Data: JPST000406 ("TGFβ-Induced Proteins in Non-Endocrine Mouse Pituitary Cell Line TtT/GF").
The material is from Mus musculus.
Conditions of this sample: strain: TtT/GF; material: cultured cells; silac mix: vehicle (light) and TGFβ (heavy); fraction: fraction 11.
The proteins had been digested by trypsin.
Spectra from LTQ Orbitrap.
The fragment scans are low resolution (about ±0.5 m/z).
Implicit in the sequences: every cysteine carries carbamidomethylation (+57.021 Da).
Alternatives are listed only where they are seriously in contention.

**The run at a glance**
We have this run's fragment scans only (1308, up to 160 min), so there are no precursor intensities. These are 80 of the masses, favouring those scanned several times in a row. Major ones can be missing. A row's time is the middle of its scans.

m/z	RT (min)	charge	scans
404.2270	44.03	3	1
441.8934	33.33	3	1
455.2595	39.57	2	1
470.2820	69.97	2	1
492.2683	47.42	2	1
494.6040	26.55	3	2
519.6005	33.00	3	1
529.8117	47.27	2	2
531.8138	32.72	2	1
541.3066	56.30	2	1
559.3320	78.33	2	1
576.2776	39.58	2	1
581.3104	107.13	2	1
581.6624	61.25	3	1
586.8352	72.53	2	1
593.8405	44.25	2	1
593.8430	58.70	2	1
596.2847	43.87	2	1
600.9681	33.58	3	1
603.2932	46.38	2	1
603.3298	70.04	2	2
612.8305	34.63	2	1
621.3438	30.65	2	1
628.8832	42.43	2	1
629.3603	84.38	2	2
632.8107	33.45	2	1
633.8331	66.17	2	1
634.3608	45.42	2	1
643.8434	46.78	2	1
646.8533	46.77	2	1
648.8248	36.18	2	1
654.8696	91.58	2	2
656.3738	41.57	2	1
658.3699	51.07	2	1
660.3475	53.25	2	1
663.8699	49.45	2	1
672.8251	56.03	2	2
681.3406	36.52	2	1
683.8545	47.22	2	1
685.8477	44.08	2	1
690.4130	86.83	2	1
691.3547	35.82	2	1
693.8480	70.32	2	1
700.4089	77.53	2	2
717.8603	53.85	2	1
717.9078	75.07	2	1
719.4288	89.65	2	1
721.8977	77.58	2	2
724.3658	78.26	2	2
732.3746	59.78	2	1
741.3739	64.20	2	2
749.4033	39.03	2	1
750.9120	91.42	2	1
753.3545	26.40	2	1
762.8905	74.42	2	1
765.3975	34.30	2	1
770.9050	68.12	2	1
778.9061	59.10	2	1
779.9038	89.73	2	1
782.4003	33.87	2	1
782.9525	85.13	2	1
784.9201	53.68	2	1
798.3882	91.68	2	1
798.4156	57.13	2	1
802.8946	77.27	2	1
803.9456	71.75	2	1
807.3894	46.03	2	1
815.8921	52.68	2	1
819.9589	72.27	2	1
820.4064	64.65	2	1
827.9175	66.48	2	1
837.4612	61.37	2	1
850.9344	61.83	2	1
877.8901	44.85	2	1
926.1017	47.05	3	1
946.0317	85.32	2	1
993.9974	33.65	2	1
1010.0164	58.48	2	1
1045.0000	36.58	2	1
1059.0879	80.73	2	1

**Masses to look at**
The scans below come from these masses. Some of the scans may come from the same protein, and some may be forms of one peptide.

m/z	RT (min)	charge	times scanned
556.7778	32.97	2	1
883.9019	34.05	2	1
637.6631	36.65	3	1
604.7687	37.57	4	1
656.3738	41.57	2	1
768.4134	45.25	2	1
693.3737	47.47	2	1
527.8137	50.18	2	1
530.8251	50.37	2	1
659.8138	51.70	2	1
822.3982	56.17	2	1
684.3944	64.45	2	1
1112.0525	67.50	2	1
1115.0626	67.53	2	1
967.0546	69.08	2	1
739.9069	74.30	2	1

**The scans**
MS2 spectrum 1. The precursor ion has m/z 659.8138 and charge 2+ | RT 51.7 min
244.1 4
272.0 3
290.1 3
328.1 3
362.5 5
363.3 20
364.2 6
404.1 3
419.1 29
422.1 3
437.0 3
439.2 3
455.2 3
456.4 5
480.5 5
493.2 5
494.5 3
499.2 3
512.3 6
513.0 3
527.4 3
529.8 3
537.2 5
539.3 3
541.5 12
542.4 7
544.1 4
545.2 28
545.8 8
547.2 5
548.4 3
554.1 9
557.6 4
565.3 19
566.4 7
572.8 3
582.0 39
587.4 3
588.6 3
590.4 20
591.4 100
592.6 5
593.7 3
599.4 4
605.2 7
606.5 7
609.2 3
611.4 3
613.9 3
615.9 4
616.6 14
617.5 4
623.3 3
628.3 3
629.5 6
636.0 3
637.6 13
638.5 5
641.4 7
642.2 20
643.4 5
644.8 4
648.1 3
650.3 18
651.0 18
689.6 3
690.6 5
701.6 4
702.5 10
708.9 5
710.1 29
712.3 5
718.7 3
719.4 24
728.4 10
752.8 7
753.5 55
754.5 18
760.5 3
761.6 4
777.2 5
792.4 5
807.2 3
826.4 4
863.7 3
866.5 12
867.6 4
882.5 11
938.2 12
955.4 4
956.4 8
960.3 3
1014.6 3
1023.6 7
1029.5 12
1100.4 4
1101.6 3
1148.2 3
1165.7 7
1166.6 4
Annotated peaks:
| m/z | ion |
|---|---|
| 272.0 | b2-H2O |
| 290.1 | b2 |
| 363.3 | y3 |
| 364.2 | y3 isotope |
| 419.1 | b3-H2O |
| 494.5 | y4 |
| 591.4 | y5 |
| 592.6 | y5 isotope |
| 651.0 | parent-H2O++ |
| 702.5 | y6-NH3 |
| 719.4 | y6 |
| 728.4 | b5 |
| 882.5 | y7 |
| 956.4 | b7 |
| 1029.5 | y8 |
Top hit: ECFYQPMPLK[+6.0201] [99%]
From: Transmembrane emp24 domain-containing protein 5 (Tmed5, Q9CXE7)

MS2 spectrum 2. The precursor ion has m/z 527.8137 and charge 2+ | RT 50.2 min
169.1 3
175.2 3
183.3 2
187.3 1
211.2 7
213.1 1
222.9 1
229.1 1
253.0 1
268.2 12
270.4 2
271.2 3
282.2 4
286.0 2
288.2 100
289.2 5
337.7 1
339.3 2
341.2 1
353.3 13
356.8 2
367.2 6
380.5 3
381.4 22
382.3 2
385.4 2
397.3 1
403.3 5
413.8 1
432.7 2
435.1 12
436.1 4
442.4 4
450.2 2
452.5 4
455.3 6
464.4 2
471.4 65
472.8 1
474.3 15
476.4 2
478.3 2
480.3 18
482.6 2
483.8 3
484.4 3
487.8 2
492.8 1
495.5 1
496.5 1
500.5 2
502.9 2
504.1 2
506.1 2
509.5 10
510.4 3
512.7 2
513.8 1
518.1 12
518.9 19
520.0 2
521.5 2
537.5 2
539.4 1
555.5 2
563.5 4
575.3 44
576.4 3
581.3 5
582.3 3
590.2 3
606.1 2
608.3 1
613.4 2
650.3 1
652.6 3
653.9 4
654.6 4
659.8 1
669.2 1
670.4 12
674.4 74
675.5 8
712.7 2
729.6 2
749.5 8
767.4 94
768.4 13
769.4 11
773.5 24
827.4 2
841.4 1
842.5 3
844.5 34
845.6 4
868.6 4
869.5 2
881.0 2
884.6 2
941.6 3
Annotated peaks:
| m/z | ion |
|---|---|
| 175.2 | y1 |
| 211.2 | b2 |
| 271.2 | y2-NH3 |
| 282.2 | b3 |
| 288.2 | y2 |
| 353.3 | a4 |
| 381.4 | b4 |
| 382.3 | b4 isotope |
| 403.3 | y3 |
| 471.4 | y9++ |
| 474.3 | y4 |
| 480.3 | b5 |
| 518.9 | parent-H2O++ |
| 575.3 | y5 |
| 576.4 | y5 isotope |
| 581.3 | b6 |
| 582.3 | b6 isotope |
| 652.6 | b7 |
| 674.4 | y6 |
| 675.5 | y6 isotope |
| 749.5 | b8-H2O |
| 767.4 | b8 |
| 768.4 | b8 isotope |
| 773.5 | y7 |
| 827.4 | y8-NH3 |
| 844.5 | y8 |
| 845.6 | y8 isotope |
| 941.6 | y9 |
Top hit: LPAVVTADLR [99%]
From: Electron transfer flavoprotein subunit beta (Etfb, Q9DCW4)

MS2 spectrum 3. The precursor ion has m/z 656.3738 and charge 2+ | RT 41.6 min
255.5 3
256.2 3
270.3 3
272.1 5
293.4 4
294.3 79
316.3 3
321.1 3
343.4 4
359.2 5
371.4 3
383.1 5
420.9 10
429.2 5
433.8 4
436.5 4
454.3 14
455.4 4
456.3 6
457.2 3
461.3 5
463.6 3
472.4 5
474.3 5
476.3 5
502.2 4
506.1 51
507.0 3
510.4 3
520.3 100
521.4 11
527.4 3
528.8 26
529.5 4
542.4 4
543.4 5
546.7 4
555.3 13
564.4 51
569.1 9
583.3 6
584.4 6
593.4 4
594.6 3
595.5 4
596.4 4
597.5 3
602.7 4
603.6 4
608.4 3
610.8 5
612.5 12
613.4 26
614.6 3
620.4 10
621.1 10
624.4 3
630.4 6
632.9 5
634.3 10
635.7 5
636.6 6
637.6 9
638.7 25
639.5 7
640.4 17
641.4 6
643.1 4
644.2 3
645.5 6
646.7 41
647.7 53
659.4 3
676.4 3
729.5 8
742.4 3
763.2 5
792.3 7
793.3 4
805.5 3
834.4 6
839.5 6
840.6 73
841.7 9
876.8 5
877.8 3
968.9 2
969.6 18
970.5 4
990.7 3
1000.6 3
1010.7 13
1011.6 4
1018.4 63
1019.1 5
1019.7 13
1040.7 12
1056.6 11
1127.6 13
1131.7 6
Annotated peaks:
| m/z | ion |
|---|---|
| 256.2 | b3 |
| 294.3 | y2 |
| 420.9 | y6++ |
| 454.3 | b5-H2O |
| 455.4 | b5-H2O isotope |
| 472.4 | b5 |
| 520.3 | y4 |
| 521.4 | y4 isotope |
| 528.8 | y8++ |
| 555.3 | y9-H2O++ |
| 564.4 | y9++ |
| 621.1 | y10++ |
| 636.6 | y5-H2O |
| 640.4 | b6-H2O |
| 641.4 | b6-H2O isotope |
| 647.7 | parent-H2O++ |
| 792.3 | b7 |
| 793.3 | b7 isotope |
| 840.6 | y6 |
| 841.7 | y6 isotope |
| 969.6 | y7 |
| 970.5 | y7 isotope |
| 1000.6 | b9-H2O |
| 1018.4 | b9 |
| 1056.6 | y8 |
| 1127.6 | y9 |
| 1131.7 | b10 |
Top hit: ALASEWK[+6.0201]PEIR[+6.0201] [99%]
From: Neural cell adhesion molecule 1 (Ncam1, P13595)

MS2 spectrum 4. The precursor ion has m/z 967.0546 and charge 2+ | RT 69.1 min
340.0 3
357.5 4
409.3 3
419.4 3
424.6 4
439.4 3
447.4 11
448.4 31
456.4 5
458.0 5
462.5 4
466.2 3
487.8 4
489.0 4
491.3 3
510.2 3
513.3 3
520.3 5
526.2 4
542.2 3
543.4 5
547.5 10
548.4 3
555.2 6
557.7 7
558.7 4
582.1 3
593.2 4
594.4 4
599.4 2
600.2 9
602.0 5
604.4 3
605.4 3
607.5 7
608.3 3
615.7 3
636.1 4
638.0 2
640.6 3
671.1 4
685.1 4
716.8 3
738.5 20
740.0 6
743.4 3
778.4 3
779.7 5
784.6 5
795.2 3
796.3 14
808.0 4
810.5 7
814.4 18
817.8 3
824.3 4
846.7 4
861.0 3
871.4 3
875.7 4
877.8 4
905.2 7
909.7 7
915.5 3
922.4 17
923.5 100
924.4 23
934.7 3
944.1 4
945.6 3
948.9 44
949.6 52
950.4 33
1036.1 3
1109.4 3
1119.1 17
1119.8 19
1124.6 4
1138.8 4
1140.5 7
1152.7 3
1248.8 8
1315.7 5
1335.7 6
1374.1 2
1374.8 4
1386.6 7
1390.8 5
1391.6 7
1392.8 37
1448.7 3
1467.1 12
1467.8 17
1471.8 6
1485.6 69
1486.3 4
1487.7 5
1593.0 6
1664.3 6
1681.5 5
Annotated peaks:
| m/z | ion |
|---|---|
| 448.4 | y4 |
| 513.3 | a5 |
| 547.5 | y5 |
| 548.4 | y5 isotope |
| 796.3 | b8-H2O |
| 814.4 | b8 |
| 909.7 | y8 |
| 1119.8 | y10 |
| 1152.7 | b11 |
| 1248.8 | y11 |
| 1315.7 | b12 |
| 1374.8 | y13-H2O |
| 1392.8 | y13 |
| 1467.8 | b14-H2O |
| 1593.0 | y15 |
Top hit: VLQSLGSEPIQYAVPVVK[+6.0201] [99%]
From: Unconventional myosin-Ic (Myo1c, Q9WTI7)

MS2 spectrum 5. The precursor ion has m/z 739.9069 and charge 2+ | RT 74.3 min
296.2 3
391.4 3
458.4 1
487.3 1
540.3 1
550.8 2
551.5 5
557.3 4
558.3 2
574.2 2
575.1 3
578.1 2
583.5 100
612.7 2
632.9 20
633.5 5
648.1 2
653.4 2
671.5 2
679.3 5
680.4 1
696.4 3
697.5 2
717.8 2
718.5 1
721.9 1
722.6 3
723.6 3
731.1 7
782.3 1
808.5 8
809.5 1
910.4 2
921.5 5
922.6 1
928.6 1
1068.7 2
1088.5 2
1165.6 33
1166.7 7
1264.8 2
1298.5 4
Annotated peaks:
| m/z | ion |
|---|---|
| 296.2 | b3-H2O |
| 391.4 | y3 |
| 551.5 | y4 |
| 583.5 | y9++ |
| 632.9 | y10++ |
| 653.4 | b6-H2O |
| 671.5 | b6 |
| 679.3 | y5 |
| 680.4 | y5 isotope |
| 731.1 | parent-H2O++ |
| 808.5 | y6 |
| 809.5 | y6 isotope |
| 910.4 | b8-H2O |
| 921.5 | y7 |
| 922.6 | y7 isotope |
| 928.6 | b8 |
| 1165.6 | y9 |
| 1166.7 | y9 isotope |
Top hit: ITVPFLEQCPIR[+6.0201] [99%]
From: Prolyl endopeptidase (Prep, Q9QUR6)

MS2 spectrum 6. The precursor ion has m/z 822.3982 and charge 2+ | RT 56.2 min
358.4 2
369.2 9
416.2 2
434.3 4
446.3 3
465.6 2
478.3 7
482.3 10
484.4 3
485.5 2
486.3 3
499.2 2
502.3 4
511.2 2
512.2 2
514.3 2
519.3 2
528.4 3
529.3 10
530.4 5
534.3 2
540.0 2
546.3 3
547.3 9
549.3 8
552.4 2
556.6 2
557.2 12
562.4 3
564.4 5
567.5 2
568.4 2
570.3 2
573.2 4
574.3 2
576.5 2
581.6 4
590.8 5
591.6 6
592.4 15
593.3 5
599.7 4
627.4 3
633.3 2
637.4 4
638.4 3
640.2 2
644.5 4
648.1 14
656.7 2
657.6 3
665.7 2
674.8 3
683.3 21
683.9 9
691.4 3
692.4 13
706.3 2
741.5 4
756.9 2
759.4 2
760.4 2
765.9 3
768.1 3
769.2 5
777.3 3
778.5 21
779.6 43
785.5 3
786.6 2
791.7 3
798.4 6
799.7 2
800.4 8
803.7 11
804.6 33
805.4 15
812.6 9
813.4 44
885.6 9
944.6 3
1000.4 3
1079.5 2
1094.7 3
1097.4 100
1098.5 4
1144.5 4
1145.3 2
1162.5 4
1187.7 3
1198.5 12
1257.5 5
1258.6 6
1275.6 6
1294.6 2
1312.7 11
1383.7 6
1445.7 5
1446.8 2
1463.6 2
Annotated peaks:
| m/z | ion |
|---|---|
| 369.2 | y3 |
| 446.3 | b4 |
| 482.3 | y4 |
| 529.3 | b5-H2O |
| 547.3 | b5 |
| 549.3 | y10++ |
| 564.4 | y5-NH3 |
| 627.4 | b6-NH3 |
| 644.5 | b6 |
| 648.1 | y12-H2O++ |
| 683.3 | y13-H2O++ |
| 692.4 | y13++ |
| 759.4 | b7 |
| 765.9 | y14++ |
| 798.4 | y7 |
| 813.4 | parent-H2O++ |
| 885.6 | y8 |
| 1000.4 | y9 |
| 1079.5 | y10-H2O |
| 1097.4 | y10 |
| 1098.5 | y10 isotope |
| 1144.5 | b11-H2O |
| 1162.5 | b11 |
| 1198.5 | y11 |
| 1258.6 | b12-NH3 |
| 1275.6 | b12 |
| 1294.6 | y12-H2O |
| 1312.7 | y12 |
| 1383.7 | y13 |
| 1445.7 | b14-H2O |
Top hit: IFANTPDSGCVLGMR[+6.0201] [99%]
From: ATP-dependent 6-phosphofructokinase, muscle type (Pfkm, P47857)

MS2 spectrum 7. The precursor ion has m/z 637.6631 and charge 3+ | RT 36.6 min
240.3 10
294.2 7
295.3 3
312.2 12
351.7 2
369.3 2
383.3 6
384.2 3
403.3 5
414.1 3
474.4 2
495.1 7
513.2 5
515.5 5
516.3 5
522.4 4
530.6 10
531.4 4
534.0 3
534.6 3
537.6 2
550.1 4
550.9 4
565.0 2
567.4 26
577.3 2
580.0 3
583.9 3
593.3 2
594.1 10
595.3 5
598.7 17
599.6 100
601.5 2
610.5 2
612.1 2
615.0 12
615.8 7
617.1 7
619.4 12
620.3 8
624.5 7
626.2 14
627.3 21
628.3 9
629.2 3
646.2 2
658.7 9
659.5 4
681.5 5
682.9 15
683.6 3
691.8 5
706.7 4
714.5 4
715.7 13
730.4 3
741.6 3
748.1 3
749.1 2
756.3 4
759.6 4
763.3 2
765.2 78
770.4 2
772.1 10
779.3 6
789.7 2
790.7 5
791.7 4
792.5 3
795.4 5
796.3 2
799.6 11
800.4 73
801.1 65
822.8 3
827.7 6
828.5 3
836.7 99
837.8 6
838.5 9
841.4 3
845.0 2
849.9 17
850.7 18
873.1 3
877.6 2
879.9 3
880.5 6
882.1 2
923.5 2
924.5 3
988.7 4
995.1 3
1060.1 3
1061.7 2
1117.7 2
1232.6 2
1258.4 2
Annotated peaks:
| m/z | ion |
|---|---|
| 240.3 | y2 |
| 312.2 | b3 |
| 369.3 | y3 |
| 383.3 | b4 |
| 530.6 | b5 |
| 531.4 | b5 isotope |
| 567.4 | y14+++ |
| 599.6 | y15+++ |
| 627.3 | y10++ |
| 658.7 | b6 or b11++ |
| 715.7 | b12++ |
| 765.2 | y12++ |
| 772.1 | b13++ |
| 800.4 | y13++ |
| 836.7 | b14++ |
| 849.9 | y14++ |
| 923.5 | b8 |
| 988.7 | y8 |
Top hit: DPVAFQHQHQQLLESK[+6.0201] [99%]
From: Large subunit GTPase 1 homolog (Lsg1, Q3UM18)

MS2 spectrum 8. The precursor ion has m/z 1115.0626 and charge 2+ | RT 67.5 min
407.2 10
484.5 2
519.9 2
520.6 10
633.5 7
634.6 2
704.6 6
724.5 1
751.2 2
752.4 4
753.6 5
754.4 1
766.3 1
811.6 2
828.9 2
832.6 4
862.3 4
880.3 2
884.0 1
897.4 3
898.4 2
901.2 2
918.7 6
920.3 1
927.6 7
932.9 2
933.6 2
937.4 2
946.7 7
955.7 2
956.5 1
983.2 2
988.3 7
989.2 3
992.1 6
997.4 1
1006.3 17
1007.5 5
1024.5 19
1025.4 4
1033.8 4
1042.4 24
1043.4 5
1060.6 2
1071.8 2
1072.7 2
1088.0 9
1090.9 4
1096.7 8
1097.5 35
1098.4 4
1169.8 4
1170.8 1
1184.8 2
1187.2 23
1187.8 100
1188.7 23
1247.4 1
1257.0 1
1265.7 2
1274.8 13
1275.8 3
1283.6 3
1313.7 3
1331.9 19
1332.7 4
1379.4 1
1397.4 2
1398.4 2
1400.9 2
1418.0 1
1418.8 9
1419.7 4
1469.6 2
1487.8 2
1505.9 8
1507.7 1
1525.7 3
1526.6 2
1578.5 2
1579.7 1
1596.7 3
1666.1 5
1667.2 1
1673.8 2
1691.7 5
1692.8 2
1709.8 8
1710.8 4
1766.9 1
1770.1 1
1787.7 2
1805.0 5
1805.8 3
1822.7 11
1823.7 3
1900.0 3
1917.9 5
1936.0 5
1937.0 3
Annotated peaks:
| m/z | ion |
|---|---|
| 407.2 | y3 |
| 520.6 | y4 |
| 633.5 | y5 |
| 634.6 | y5 isotope |
| 704.6 | y6 |
| 753.6 | y15++ |
| 832.6 | y7 |
| 880.3 | b8-H2O |
| 898.4 | b8 |
| 927.6 | y18++ |
| 946.7 | y8 |
| 992.1 | y19++ |
| 1024.5 | b10-H2O |
| 1033.8 | y9 |
| 1042.4 | b10 |
| 1043.4 | b10 isotope |
| 1072.7 | y10-H2O |
| 1090.9 | y10 |
| 1169.8 | y11-H2O |
| 1187.8 | y11 |
| 1188.7 | y11 isotope |
| 1274.8 | y12 |
| 1275.8 | y12 isotope |
| 1283.6 | b13 |
| 1313.7 | y13-H2O |
| 1331.9 | y13 |
| 1332.7 | y13 isotope |
| 1418.8 | y14 |
| 1419.7 | y14 isotope |
| 1505.9 | y15 |
| 1525.7 | b15 |
| 1526.6 | b15 isotope |
| 1596.7 | b16 |
| 1691.7 | b17-H2O |
| 1709.8 | b17 |
| 1710.8 | b17 isotope |
| 1805.0 | b18-H2O |
| 1822.7 | b18 |
| 1823.7 | b18 isotope |
| 1917.9 | b19-H2O |
| 1936.0 | b19 |
| 1937.0 | b19 isotope |
Top hit: VFESTCSSGSPGSNQALLLLR[+6.0201] [99%]
From: Leucine-rich PPR motif-containing protein, mitochondrial (Lrpprc, Q6PB66)

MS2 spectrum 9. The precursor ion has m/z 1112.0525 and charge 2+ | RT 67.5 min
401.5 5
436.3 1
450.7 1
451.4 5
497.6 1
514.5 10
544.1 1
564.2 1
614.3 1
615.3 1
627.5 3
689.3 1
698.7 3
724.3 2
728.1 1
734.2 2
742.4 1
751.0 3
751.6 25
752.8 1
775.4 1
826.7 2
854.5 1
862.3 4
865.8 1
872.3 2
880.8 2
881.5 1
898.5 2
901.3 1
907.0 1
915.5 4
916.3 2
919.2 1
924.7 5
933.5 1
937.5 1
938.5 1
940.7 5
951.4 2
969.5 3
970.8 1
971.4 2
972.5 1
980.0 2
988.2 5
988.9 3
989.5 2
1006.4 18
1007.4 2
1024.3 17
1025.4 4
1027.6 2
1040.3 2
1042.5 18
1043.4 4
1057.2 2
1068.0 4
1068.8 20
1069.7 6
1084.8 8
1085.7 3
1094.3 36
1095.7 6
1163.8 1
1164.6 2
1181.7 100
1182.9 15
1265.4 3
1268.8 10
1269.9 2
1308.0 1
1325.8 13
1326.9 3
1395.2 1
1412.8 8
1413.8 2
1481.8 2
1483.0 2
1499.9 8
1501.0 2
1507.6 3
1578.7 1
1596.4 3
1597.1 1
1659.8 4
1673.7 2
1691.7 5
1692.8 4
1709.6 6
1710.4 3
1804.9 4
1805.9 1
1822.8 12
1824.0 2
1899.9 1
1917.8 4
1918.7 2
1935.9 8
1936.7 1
Relative to scan 8, this peptide measures about 6.02 Da lighter. Recurring here: scan 8's b8, b10, b18 and b19. Shifted by that mass: that scan's y3 to 401.5, y4 to 514.5, y5 to 627.5, y7 to 826.7, y8 to 940.7.
Annotated peaks:
| m/z | ion |
|---|---|
| 401.5 | y3 |
| 514.5 | y4 |
| 627.5 | y5 |
| 826.7 | y7 |
| 898.5 | b8 |
| 915.5 | y18-H2O++ |
| 924.7 | y18++ |
| 940.7 | y8 |
| 980.0 | y19-H2O++ |
| 1024.3 | b10-H2O |
| 1025.4 | b10-H2O isotope |
| 1027.6 | y9 |
| 1042.5 | b10 |
| 1043.4 | b10 isotope |
| 1181.7 | y11 |
| 1182.9 | y11 isotope |
| 1268.8 | y12 |
| 1269.9 | y12 isotope |
| 1325.8 | y13 |
| 1326.9 | y13 isotope |
| 1412.8 | y14 |
| 1413.8 | y14 isotope |
| 1499.9 | y15 |
| 1501.0 | y15 isotope |
| 1507.6 | b15-H2O |
| 1659.8 | y16 |
| 1691.7 | b17-H2O |
| 1804.9 | b18-H2O |
| 1822.8 | b18 |
| 1935.9 | b19 |
| 1936.7 | b19 isotope |
Top hit: VFESTCSSGSPGSNQALLLLR [99%]
From: Leucine-rich PPR motif-containing protein, mitochondrial (Lrpprc, Q6PB66)

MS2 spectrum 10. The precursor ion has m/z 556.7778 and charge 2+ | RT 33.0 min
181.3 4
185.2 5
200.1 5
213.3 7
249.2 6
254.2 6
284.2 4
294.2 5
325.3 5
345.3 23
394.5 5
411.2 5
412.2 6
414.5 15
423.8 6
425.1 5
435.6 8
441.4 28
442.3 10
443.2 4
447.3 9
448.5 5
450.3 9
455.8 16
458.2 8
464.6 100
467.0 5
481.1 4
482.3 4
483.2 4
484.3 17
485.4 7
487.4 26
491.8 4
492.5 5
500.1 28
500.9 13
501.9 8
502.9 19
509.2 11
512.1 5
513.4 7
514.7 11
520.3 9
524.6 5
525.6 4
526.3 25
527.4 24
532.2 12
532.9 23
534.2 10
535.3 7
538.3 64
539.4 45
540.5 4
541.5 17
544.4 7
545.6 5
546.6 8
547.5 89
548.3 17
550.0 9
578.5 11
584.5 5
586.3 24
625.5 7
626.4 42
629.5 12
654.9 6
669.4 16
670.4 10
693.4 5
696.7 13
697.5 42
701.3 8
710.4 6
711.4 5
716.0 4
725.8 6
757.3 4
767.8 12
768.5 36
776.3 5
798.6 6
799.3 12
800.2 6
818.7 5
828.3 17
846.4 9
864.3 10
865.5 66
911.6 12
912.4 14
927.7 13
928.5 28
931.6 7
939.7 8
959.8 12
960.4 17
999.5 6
Annotated peaks:
| m/z | ion |
|---|---|
| 185.2 | b2 |
| 345.3 | b3 |
| 412.2 | y3 |
| 464.6 | y8++ |
| 487.4 | b5 |
| 547.5 | parent-H2O++ |
| 586.3 | b6 |
| 626.4 | y5 |
| 697.5 | y6 |
| 701.3 | b7 |
| 768.5 | y7 |
| 928.5 | y8 |
| 960.4 | b9 |
| 999.5 | y9 |
Top hit: IACAAVDCVK[+6.0201] [99%]
From: Protein disulfide-isomerase A5 (Pdia5, Q921X9)

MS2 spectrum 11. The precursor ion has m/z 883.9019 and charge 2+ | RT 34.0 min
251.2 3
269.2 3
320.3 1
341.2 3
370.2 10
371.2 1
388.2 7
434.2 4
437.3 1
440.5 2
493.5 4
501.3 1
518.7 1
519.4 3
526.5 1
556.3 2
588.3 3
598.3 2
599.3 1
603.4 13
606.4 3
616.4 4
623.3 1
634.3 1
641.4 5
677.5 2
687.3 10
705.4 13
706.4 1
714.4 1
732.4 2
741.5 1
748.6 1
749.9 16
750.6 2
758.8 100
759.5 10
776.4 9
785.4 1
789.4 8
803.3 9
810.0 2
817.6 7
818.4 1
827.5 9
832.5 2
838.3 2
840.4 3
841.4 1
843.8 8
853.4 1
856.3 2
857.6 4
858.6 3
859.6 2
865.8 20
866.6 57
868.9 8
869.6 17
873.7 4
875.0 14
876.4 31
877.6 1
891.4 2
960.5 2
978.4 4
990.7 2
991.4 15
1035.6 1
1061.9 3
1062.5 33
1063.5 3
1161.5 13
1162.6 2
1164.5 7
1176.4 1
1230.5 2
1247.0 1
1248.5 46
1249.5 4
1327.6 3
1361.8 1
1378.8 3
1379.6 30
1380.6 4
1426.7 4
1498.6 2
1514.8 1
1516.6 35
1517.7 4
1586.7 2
Annotated peaks:
| m/z | ion |
|---|---|
| 251.2 | b2 |
| 341.2 | y2 |
| 370.2 | b3-H2O |
| 371.2 | b3-H2O isotope |
| 388.2 | b3 |
| 519.4 | b4 |
| 588.3 | b5-H2O |
| 603.4 | y4 |
| 606.4 | b5 |
| 687.3 | b6-H2O |
| 705.4 | b6 |
| 706.4 | b6 isotope |
| 732.4 | y5 |
| 749.9 | y13-H2O++ |
| 758.8 | y13++ |
| 776.4 | b7 |
| 789.4 | y6 |
| 827.5 | y14++ |
| 875.0 | parent-H2O++ |
| 876.4 | y7 |
| 877.6 | y7 isotope |
| 891.4 | b8 |
| 978.4 | b9 |
| 991.4 | y8 |
| 1062.5 | y9 |
| 1063.5 | y9 isotope |
| 1161.5 | y10 |
| 1162.6 | y10 isotope |
| 1164.5 | b11 |
| 1230.5 | y11-H2O |
| 1248.5 | y11 |
| 1249.5 | y11 isotope |
| 1327.6 | b12 |
| 1379.6 | y12 |
| 1380.6 | y12 isotope |
| 1426.7 | b13 |
| 1498.6 | y13-H2O |
| 1516.6 | y13 |
| 1517.7 | y13 isotope |
| 1586.7 | b14 |
Top hit: LHHMSVADSGEYVCR[+6.0201] [99%]
From: Basement membrane-specific heparan sulfate proteoglycan core protein (Hspg2, Q05793)

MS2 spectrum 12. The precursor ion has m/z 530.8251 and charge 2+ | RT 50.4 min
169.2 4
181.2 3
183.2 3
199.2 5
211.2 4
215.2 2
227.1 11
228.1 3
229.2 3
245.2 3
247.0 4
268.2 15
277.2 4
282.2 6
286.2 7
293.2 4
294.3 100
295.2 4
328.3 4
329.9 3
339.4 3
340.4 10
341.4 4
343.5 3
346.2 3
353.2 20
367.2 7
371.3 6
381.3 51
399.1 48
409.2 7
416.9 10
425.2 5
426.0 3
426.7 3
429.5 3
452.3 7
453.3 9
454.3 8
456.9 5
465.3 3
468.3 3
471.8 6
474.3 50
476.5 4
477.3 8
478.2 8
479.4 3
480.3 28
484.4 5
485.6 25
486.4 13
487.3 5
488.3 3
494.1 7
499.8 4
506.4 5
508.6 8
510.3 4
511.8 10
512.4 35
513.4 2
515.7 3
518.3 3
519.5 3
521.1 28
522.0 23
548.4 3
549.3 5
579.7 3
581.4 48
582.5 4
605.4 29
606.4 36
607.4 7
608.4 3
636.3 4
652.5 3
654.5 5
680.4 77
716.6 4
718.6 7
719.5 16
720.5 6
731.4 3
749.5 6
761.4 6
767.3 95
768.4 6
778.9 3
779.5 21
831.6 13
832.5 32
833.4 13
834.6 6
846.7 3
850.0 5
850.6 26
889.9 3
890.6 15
Against scan 2, this peptide measures about 6.02 Da heavier. Recurring here: that scan's b2, b3, b4, b7 and b8. Moved by the same mass: that scan's y1 to 181.2, y2 to 294.3, y3 to 409.2, y4 to 480.3, y5 to 581.4.
Annotated peaks:
| m/z | ion |
|---|---|
| 181.2 | y1 |
| 183.2 | a2 |
| 211.2 | b2 |
| 277.2 | y2-NH3 |
| 282.2 | b3 |
| 294.3 | y2 |
| 381.3 | b4 |
| 409.2 | y3 |
| 416.9 | y8-H2O++ |
| 474.3 | y9++ |
| 480.3 | y4 |
| 581.4 | y5 |
| 582.5 | y5 isotope |
| 652.5 | b7 |
| 680.4 | y6 |
| 749.5 | b8-H2O |
| 767.3 | b8 |
| 768.4 | b8 isotope |
| 779.5 | y7 |
| 850.6 | y8 |
Top hit: LPAVVTADLR[+6.0201] [99%]
From: Electron transfer flavoprotein subunit beta (Etfb, Q9DCW4)

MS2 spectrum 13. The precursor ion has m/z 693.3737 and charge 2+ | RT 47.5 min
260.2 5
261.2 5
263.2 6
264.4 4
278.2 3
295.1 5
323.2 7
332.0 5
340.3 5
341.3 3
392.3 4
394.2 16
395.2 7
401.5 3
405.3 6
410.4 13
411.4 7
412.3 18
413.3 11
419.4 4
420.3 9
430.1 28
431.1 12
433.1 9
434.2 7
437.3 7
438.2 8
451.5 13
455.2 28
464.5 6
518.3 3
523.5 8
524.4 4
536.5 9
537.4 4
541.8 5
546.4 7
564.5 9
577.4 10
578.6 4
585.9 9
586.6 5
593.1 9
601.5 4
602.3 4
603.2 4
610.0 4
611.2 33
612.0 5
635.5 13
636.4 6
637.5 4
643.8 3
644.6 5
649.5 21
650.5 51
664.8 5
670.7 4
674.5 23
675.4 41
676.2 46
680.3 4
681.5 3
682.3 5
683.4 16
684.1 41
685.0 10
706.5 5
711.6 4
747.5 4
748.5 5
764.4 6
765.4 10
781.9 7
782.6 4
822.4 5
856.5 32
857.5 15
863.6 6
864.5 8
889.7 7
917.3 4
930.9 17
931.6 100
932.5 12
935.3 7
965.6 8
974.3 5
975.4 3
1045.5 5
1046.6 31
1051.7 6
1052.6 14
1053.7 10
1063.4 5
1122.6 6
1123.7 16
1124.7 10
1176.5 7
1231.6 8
Annotated peaks:
| m/z | ion |
|---|---|
| 340.3 | b4 |
| 394.2 | y4 |
| 437.3 | b5-H2O |
| 438.2 | b5-NH3 |
| 451.5 | y5 |
| 455.2 | b5 |
| 546.4 | y6-H2O |
| 564.5 | y6 |
| 635.5 | y7 |
| 636.4 | y7 isotope |
| 680.3 | b7 |
| 684.1 | parent-H2O++ |
| 706.5 | y8 |
| 822.4 | b9 |
| 931.6 | y10 |
| 932.5 | y10 isotope |
| 1045.5 | b12-H2O |
| 1046.6 | y11 |
Top hit: GPGQDPQAALGALGK[+6.0201] [99%]
From: Valine--tRNA ligase (Vars1, Q9Z1Q9)

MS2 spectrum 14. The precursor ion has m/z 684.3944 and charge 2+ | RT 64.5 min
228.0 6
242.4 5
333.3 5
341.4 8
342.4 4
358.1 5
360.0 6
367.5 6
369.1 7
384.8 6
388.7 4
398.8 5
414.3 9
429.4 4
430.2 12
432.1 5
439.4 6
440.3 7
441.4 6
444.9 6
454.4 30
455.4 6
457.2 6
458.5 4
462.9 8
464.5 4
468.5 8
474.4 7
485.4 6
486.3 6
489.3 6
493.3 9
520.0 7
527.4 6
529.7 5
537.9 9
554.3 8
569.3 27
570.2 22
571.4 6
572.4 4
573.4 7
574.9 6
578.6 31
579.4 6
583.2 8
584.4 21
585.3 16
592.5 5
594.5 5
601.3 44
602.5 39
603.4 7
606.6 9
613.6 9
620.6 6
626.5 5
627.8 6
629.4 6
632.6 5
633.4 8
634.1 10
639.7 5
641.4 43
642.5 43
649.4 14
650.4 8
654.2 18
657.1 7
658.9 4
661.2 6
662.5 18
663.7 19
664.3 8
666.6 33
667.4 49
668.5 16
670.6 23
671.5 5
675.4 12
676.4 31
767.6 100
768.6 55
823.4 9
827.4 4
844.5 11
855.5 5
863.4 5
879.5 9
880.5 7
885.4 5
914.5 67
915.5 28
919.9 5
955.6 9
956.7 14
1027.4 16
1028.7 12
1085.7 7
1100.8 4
Annotated peaks:
| m/z | ion |
|---|---|
| 341.4 | b3 |
| 367.5 | y3 |
| 454.4 | b4 |
| 455.4 | b4 isotope |
| 468.5 | y4 |
| 573.4 | a5 |
| 578.6 | y10++ |
| 583.2 | y5 |
| 584.4 | b5-NH3 |
| 601.3 | b5 |
| 670.6 | y6 |
| 671.5 | y6 isotope |
| 675.4 | parent-H2O++ |
| 767.6 | y7 |
| 768.6 | y7 isotope |
| 914.5 | y8 |
| 915.5 | y8 isotope |
| 1027.4 | y9 |
Top hit: LVQLFPSDTTLK[+6.0201] [99%]
From: Aspartyl/asparaginyl beta-hydroxylase (Asph, Q8BSY0)

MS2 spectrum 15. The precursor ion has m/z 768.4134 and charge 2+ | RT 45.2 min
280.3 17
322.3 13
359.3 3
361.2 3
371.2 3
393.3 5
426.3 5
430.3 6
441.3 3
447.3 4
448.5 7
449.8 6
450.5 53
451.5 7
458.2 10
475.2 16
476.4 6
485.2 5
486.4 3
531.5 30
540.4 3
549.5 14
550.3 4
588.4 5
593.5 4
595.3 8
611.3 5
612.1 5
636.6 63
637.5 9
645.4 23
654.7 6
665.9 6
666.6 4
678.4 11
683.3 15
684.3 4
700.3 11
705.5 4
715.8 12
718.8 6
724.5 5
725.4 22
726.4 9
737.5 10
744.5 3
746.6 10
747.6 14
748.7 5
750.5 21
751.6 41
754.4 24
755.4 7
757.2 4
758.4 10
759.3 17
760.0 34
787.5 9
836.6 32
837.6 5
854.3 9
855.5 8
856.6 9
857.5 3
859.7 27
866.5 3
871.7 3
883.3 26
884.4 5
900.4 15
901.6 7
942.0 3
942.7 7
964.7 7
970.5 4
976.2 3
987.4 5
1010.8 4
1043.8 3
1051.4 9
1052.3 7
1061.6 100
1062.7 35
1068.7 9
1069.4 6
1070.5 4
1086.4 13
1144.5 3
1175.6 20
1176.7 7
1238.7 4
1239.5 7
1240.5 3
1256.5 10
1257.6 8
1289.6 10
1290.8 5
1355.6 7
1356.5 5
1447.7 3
Annotated peaks:
| m/z | ion |
|---|---|
| 280.3 | y2 |
| 361.2 | b3 |
| 393.3 | y3 |
| 447.3 | a4 |
| 450.5 | y4 |
| 451.5 | y4 isotope |
| 458.2 | b4-NH3 |
| 475.2 | b4 |
| 476.4 | b4 isotope |
| 531.5 | y10++ or y5-H2O |
| 549.5 | y5 |
| 588.4 | y11++ |
| 636.6 | y6 |
| 637.5 | y6 isotope |
| 645.4 | y12++ |
| 683.3 | b6-NH3 |
| 684.3 | b6-NH3 isotope |
| 700.3 | b6 |
| 754.4 | b7-NH3 |
| 755.4 | b7-NH3 isotope |
| 759.3 | parent-H2O++ |
| 836.6 | y8 |
| 837.6 | y8 isotope |
| 883.3 | b8-NH3 |
| 884.4 | b8-NH3 isotope |
| 900.4 | b8 |
| 901.6 | b8 isotope |
| 964.7 | y9 |
| 970.5 | b9-NH3 |
| 987.4 | b9 |
| 1043.8 | y10-H2O |
| 1061.6 | y10 |
| 1062.7 | y10 isotope |
| 1086.4 | b10 |
| 1175.6 | y11 |
| 1176.7 | y11 isotope |
| 1238.7 | b12-H2O |
| 1239.5 | b12-NH3 |
| 1240.5 | b12-NH3 isotope |
| 1256.5 | b12 |
| 1257.6 | b12 isotope |
| 1289.6 | y12 |
| 1290.8 | y12 isotope |
| 1355.6 | b13 |
| 1356.5 | b13 isotope |
Top hit: VFNNPQAESVGIVR[+6.0201] [99%]
From: Mixed lineage kinase domain-like protein (Mlkl, Q9D2Y4)

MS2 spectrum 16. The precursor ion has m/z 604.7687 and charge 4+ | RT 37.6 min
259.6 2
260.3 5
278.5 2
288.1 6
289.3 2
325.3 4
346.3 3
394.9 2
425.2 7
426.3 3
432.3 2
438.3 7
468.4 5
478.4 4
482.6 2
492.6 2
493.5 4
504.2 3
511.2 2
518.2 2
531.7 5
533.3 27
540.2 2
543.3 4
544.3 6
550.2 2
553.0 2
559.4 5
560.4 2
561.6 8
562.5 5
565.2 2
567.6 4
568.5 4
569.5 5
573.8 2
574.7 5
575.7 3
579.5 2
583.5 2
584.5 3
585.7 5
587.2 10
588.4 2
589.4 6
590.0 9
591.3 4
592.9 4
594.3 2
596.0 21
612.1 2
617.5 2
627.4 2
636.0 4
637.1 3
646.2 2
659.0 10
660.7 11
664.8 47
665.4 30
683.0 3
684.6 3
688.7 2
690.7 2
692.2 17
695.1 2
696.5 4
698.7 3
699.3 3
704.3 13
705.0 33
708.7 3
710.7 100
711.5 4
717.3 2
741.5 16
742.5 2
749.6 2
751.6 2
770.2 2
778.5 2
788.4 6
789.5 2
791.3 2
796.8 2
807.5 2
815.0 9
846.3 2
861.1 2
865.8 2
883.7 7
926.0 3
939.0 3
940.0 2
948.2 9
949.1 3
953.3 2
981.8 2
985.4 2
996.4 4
Annotated peaks:
| m/z | ion |
|---|---|
| 288.1 | b2 |
| 325.3 | y3 |
| 425.2 | b3 |
| 426.3 | b3 isotope |
| 438.3 | y4 |
| 659.0 | y16-H2O+++ or y16-NH3+++ |
| 660.7 | b15+++ |
| 664.8 | y16+++ |
| 692.2 | y11++ |
| 696.5 | y6 |
| 710.7 | y17+++ |
| 741.5 | y12++ |
| 788.4 | b6 |
| 789.5 | b6 isotope |
| 815.0 | y13++ |
| 948.2 | y15++ |
Top hit: TWHPEHFVCTHCQEEIGSR[+6.0201] [99%]
From: Paxillin (Pxn, Q8VI36)

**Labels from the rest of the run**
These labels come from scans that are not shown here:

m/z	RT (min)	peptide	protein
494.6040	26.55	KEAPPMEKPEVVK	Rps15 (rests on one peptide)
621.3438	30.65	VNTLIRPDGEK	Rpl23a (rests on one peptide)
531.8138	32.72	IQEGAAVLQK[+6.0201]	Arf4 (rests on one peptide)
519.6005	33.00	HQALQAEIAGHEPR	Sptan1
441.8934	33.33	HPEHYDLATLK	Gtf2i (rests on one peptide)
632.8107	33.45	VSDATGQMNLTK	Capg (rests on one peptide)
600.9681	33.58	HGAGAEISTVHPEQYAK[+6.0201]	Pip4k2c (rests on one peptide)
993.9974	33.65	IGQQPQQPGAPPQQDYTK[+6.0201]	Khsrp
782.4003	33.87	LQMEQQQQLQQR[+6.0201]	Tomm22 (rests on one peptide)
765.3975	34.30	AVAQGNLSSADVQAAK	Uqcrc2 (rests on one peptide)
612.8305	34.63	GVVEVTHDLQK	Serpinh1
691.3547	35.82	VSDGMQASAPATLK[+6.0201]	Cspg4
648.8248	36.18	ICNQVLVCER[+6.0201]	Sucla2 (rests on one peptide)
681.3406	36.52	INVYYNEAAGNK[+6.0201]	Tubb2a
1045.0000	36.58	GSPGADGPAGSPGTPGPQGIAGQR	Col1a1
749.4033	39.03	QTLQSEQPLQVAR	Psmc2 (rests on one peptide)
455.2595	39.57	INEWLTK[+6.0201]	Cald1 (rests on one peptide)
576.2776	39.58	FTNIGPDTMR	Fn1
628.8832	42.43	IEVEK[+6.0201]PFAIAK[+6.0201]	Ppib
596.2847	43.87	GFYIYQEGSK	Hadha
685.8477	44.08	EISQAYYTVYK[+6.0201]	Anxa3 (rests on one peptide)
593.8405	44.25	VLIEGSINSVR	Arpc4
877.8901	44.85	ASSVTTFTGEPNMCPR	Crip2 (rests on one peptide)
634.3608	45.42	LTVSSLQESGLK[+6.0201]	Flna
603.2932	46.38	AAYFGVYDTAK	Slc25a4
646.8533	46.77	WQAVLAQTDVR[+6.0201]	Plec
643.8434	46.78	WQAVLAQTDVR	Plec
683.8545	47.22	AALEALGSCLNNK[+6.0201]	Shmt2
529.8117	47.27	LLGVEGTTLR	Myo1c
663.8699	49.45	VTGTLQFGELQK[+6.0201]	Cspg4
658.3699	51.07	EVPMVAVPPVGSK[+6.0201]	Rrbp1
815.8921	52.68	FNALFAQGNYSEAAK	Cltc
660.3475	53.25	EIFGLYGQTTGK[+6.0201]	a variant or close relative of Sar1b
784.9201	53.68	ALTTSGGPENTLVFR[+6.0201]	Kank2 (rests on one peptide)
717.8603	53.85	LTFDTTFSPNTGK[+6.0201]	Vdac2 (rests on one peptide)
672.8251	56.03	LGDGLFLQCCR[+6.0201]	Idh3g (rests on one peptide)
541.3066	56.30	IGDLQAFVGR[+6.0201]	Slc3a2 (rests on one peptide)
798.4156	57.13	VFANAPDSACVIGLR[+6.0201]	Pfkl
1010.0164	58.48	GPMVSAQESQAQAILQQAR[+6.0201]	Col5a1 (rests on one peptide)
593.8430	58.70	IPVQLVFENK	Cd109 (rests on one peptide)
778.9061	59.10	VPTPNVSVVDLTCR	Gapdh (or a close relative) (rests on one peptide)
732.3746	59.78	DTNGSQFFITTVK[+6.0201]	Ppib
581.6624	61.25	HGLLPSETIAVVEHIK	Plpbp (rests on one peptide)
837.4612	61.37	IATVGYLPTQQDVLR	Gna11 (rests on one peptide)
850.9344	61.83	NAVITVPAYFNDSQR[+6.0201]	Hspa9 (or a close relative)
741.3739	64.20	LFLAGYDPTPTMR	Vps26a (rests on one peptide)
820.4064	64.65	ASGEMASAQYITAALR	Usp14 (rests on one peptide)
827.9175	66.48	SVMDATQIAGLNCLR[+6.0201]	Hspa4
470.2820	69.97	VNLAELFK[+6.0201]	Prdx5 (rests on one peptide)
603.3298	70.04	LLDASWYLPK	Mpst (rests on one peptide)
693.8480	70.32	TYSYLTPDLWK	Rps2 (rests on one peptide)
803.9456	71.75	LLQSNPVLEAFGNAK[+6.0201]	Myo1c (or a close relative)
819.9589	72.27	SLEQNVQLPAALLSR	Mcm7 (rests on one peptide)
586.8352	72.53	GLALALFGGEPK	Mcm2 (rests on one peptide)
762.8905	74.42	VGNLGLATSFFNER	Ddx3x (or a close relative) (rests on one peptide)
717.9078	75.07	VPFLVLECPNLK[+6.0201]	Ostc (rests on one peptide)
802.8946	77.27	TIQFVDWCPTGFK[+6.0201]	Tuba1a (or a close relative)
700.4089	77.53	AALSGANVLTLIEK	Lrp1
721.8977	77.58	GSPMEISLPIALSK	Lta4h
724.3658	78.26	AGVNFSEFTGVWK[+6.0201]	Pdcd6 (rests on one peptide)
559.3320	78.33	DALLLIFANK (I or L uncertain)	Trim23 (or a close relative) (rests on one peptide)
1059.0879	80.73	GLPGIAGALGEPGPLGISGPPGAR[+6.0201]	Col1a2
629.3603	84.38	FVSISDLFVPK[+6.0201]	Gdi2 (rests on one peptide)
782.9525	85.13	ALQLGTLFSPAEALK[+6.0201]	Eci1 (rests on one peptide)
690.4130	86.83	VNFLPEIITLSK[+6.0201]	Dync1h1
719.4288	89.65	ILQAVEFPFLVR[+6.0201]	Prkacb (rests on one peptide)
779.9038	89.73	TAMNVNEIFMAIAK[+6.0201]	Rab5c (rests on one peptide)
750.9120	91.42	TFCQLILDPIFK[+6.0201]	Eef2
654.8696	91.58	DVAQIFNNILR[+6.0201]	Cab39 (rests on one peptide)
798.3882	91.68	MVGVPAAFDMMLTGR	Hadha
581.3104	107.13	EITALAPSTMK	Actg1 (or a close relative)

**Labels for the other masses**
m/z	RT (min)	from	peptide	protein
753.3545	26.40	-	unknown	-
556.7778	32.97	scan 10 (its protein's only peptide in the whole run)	IACAAVDCVK[+6.0201]	Pdia5 (rests on one peptide)
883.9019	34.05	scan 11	LHHMSVADSGEYVCR[+6.0201]	Hspg2
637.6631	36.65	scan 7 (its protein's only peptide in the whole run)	DPVAFQHQHQQLLESK[+6.0201]	Lsg1 (rests on one peptide)
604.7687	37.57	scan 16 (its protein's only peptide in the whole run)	TWHPEHFVCTHCQEEIGSR[+6.0201]	Pxn (rests on one peptide)
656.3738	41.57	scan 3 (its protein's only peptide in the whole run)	ALASEWK[+6.0201]PEIR[+6.0201]	Ncam1 (rests on one peptide)
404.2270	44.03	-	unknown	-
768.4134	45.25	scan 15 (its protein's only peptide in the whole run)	VFNNPQAESVGIVR[+6.0201]	Mlkl (rests on one peptide)
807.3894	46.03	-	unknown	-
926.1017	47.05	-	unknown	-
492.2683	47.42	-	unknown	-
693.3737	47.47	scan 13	GPGQDPQAALGALGK[+6.0201]	Vars1
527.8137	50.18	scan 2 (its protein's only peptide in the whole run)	LPAVVTADLR	Etfb (rests on one peptide)
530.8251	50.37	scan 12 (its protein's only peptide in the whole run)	LPAVVTADLR[+6.0201]	Etfb (rests on one peptide)
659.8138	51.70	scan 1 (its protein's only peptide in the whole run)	ECFYQPMPLK[+6.0201]	Tmed5 (rests on one peptide)
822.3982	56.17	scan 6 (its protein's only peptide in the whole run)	IFANTPDSGCVLGMR[+6.0201]	Pfkm (rests on one peptide)
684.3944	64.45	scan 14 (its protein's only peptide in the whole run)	LVQLFPSDTTLK[+6.0201]	Asph (rests on one peptide)
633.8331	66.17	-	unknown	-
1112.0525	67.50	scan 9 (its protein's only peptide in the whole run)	VFESTCSSGSPGSNQALLLLR	Lrpprc (rests on one peptide)
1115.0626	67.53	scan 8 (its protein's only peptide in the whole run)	VFESTCSSGSPGSNQALLLLR[+6.0201]	Lrpprc (rests on one peptide)
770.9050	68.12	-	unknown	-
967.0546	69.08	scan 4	VLQSLGSEPIQYAVPVVK[+6.0201]	Myo1c
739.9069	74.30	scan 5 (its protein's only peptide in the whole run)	ITVPFLEQCPIR[+6.0201]	Prep (rests on one peptide)
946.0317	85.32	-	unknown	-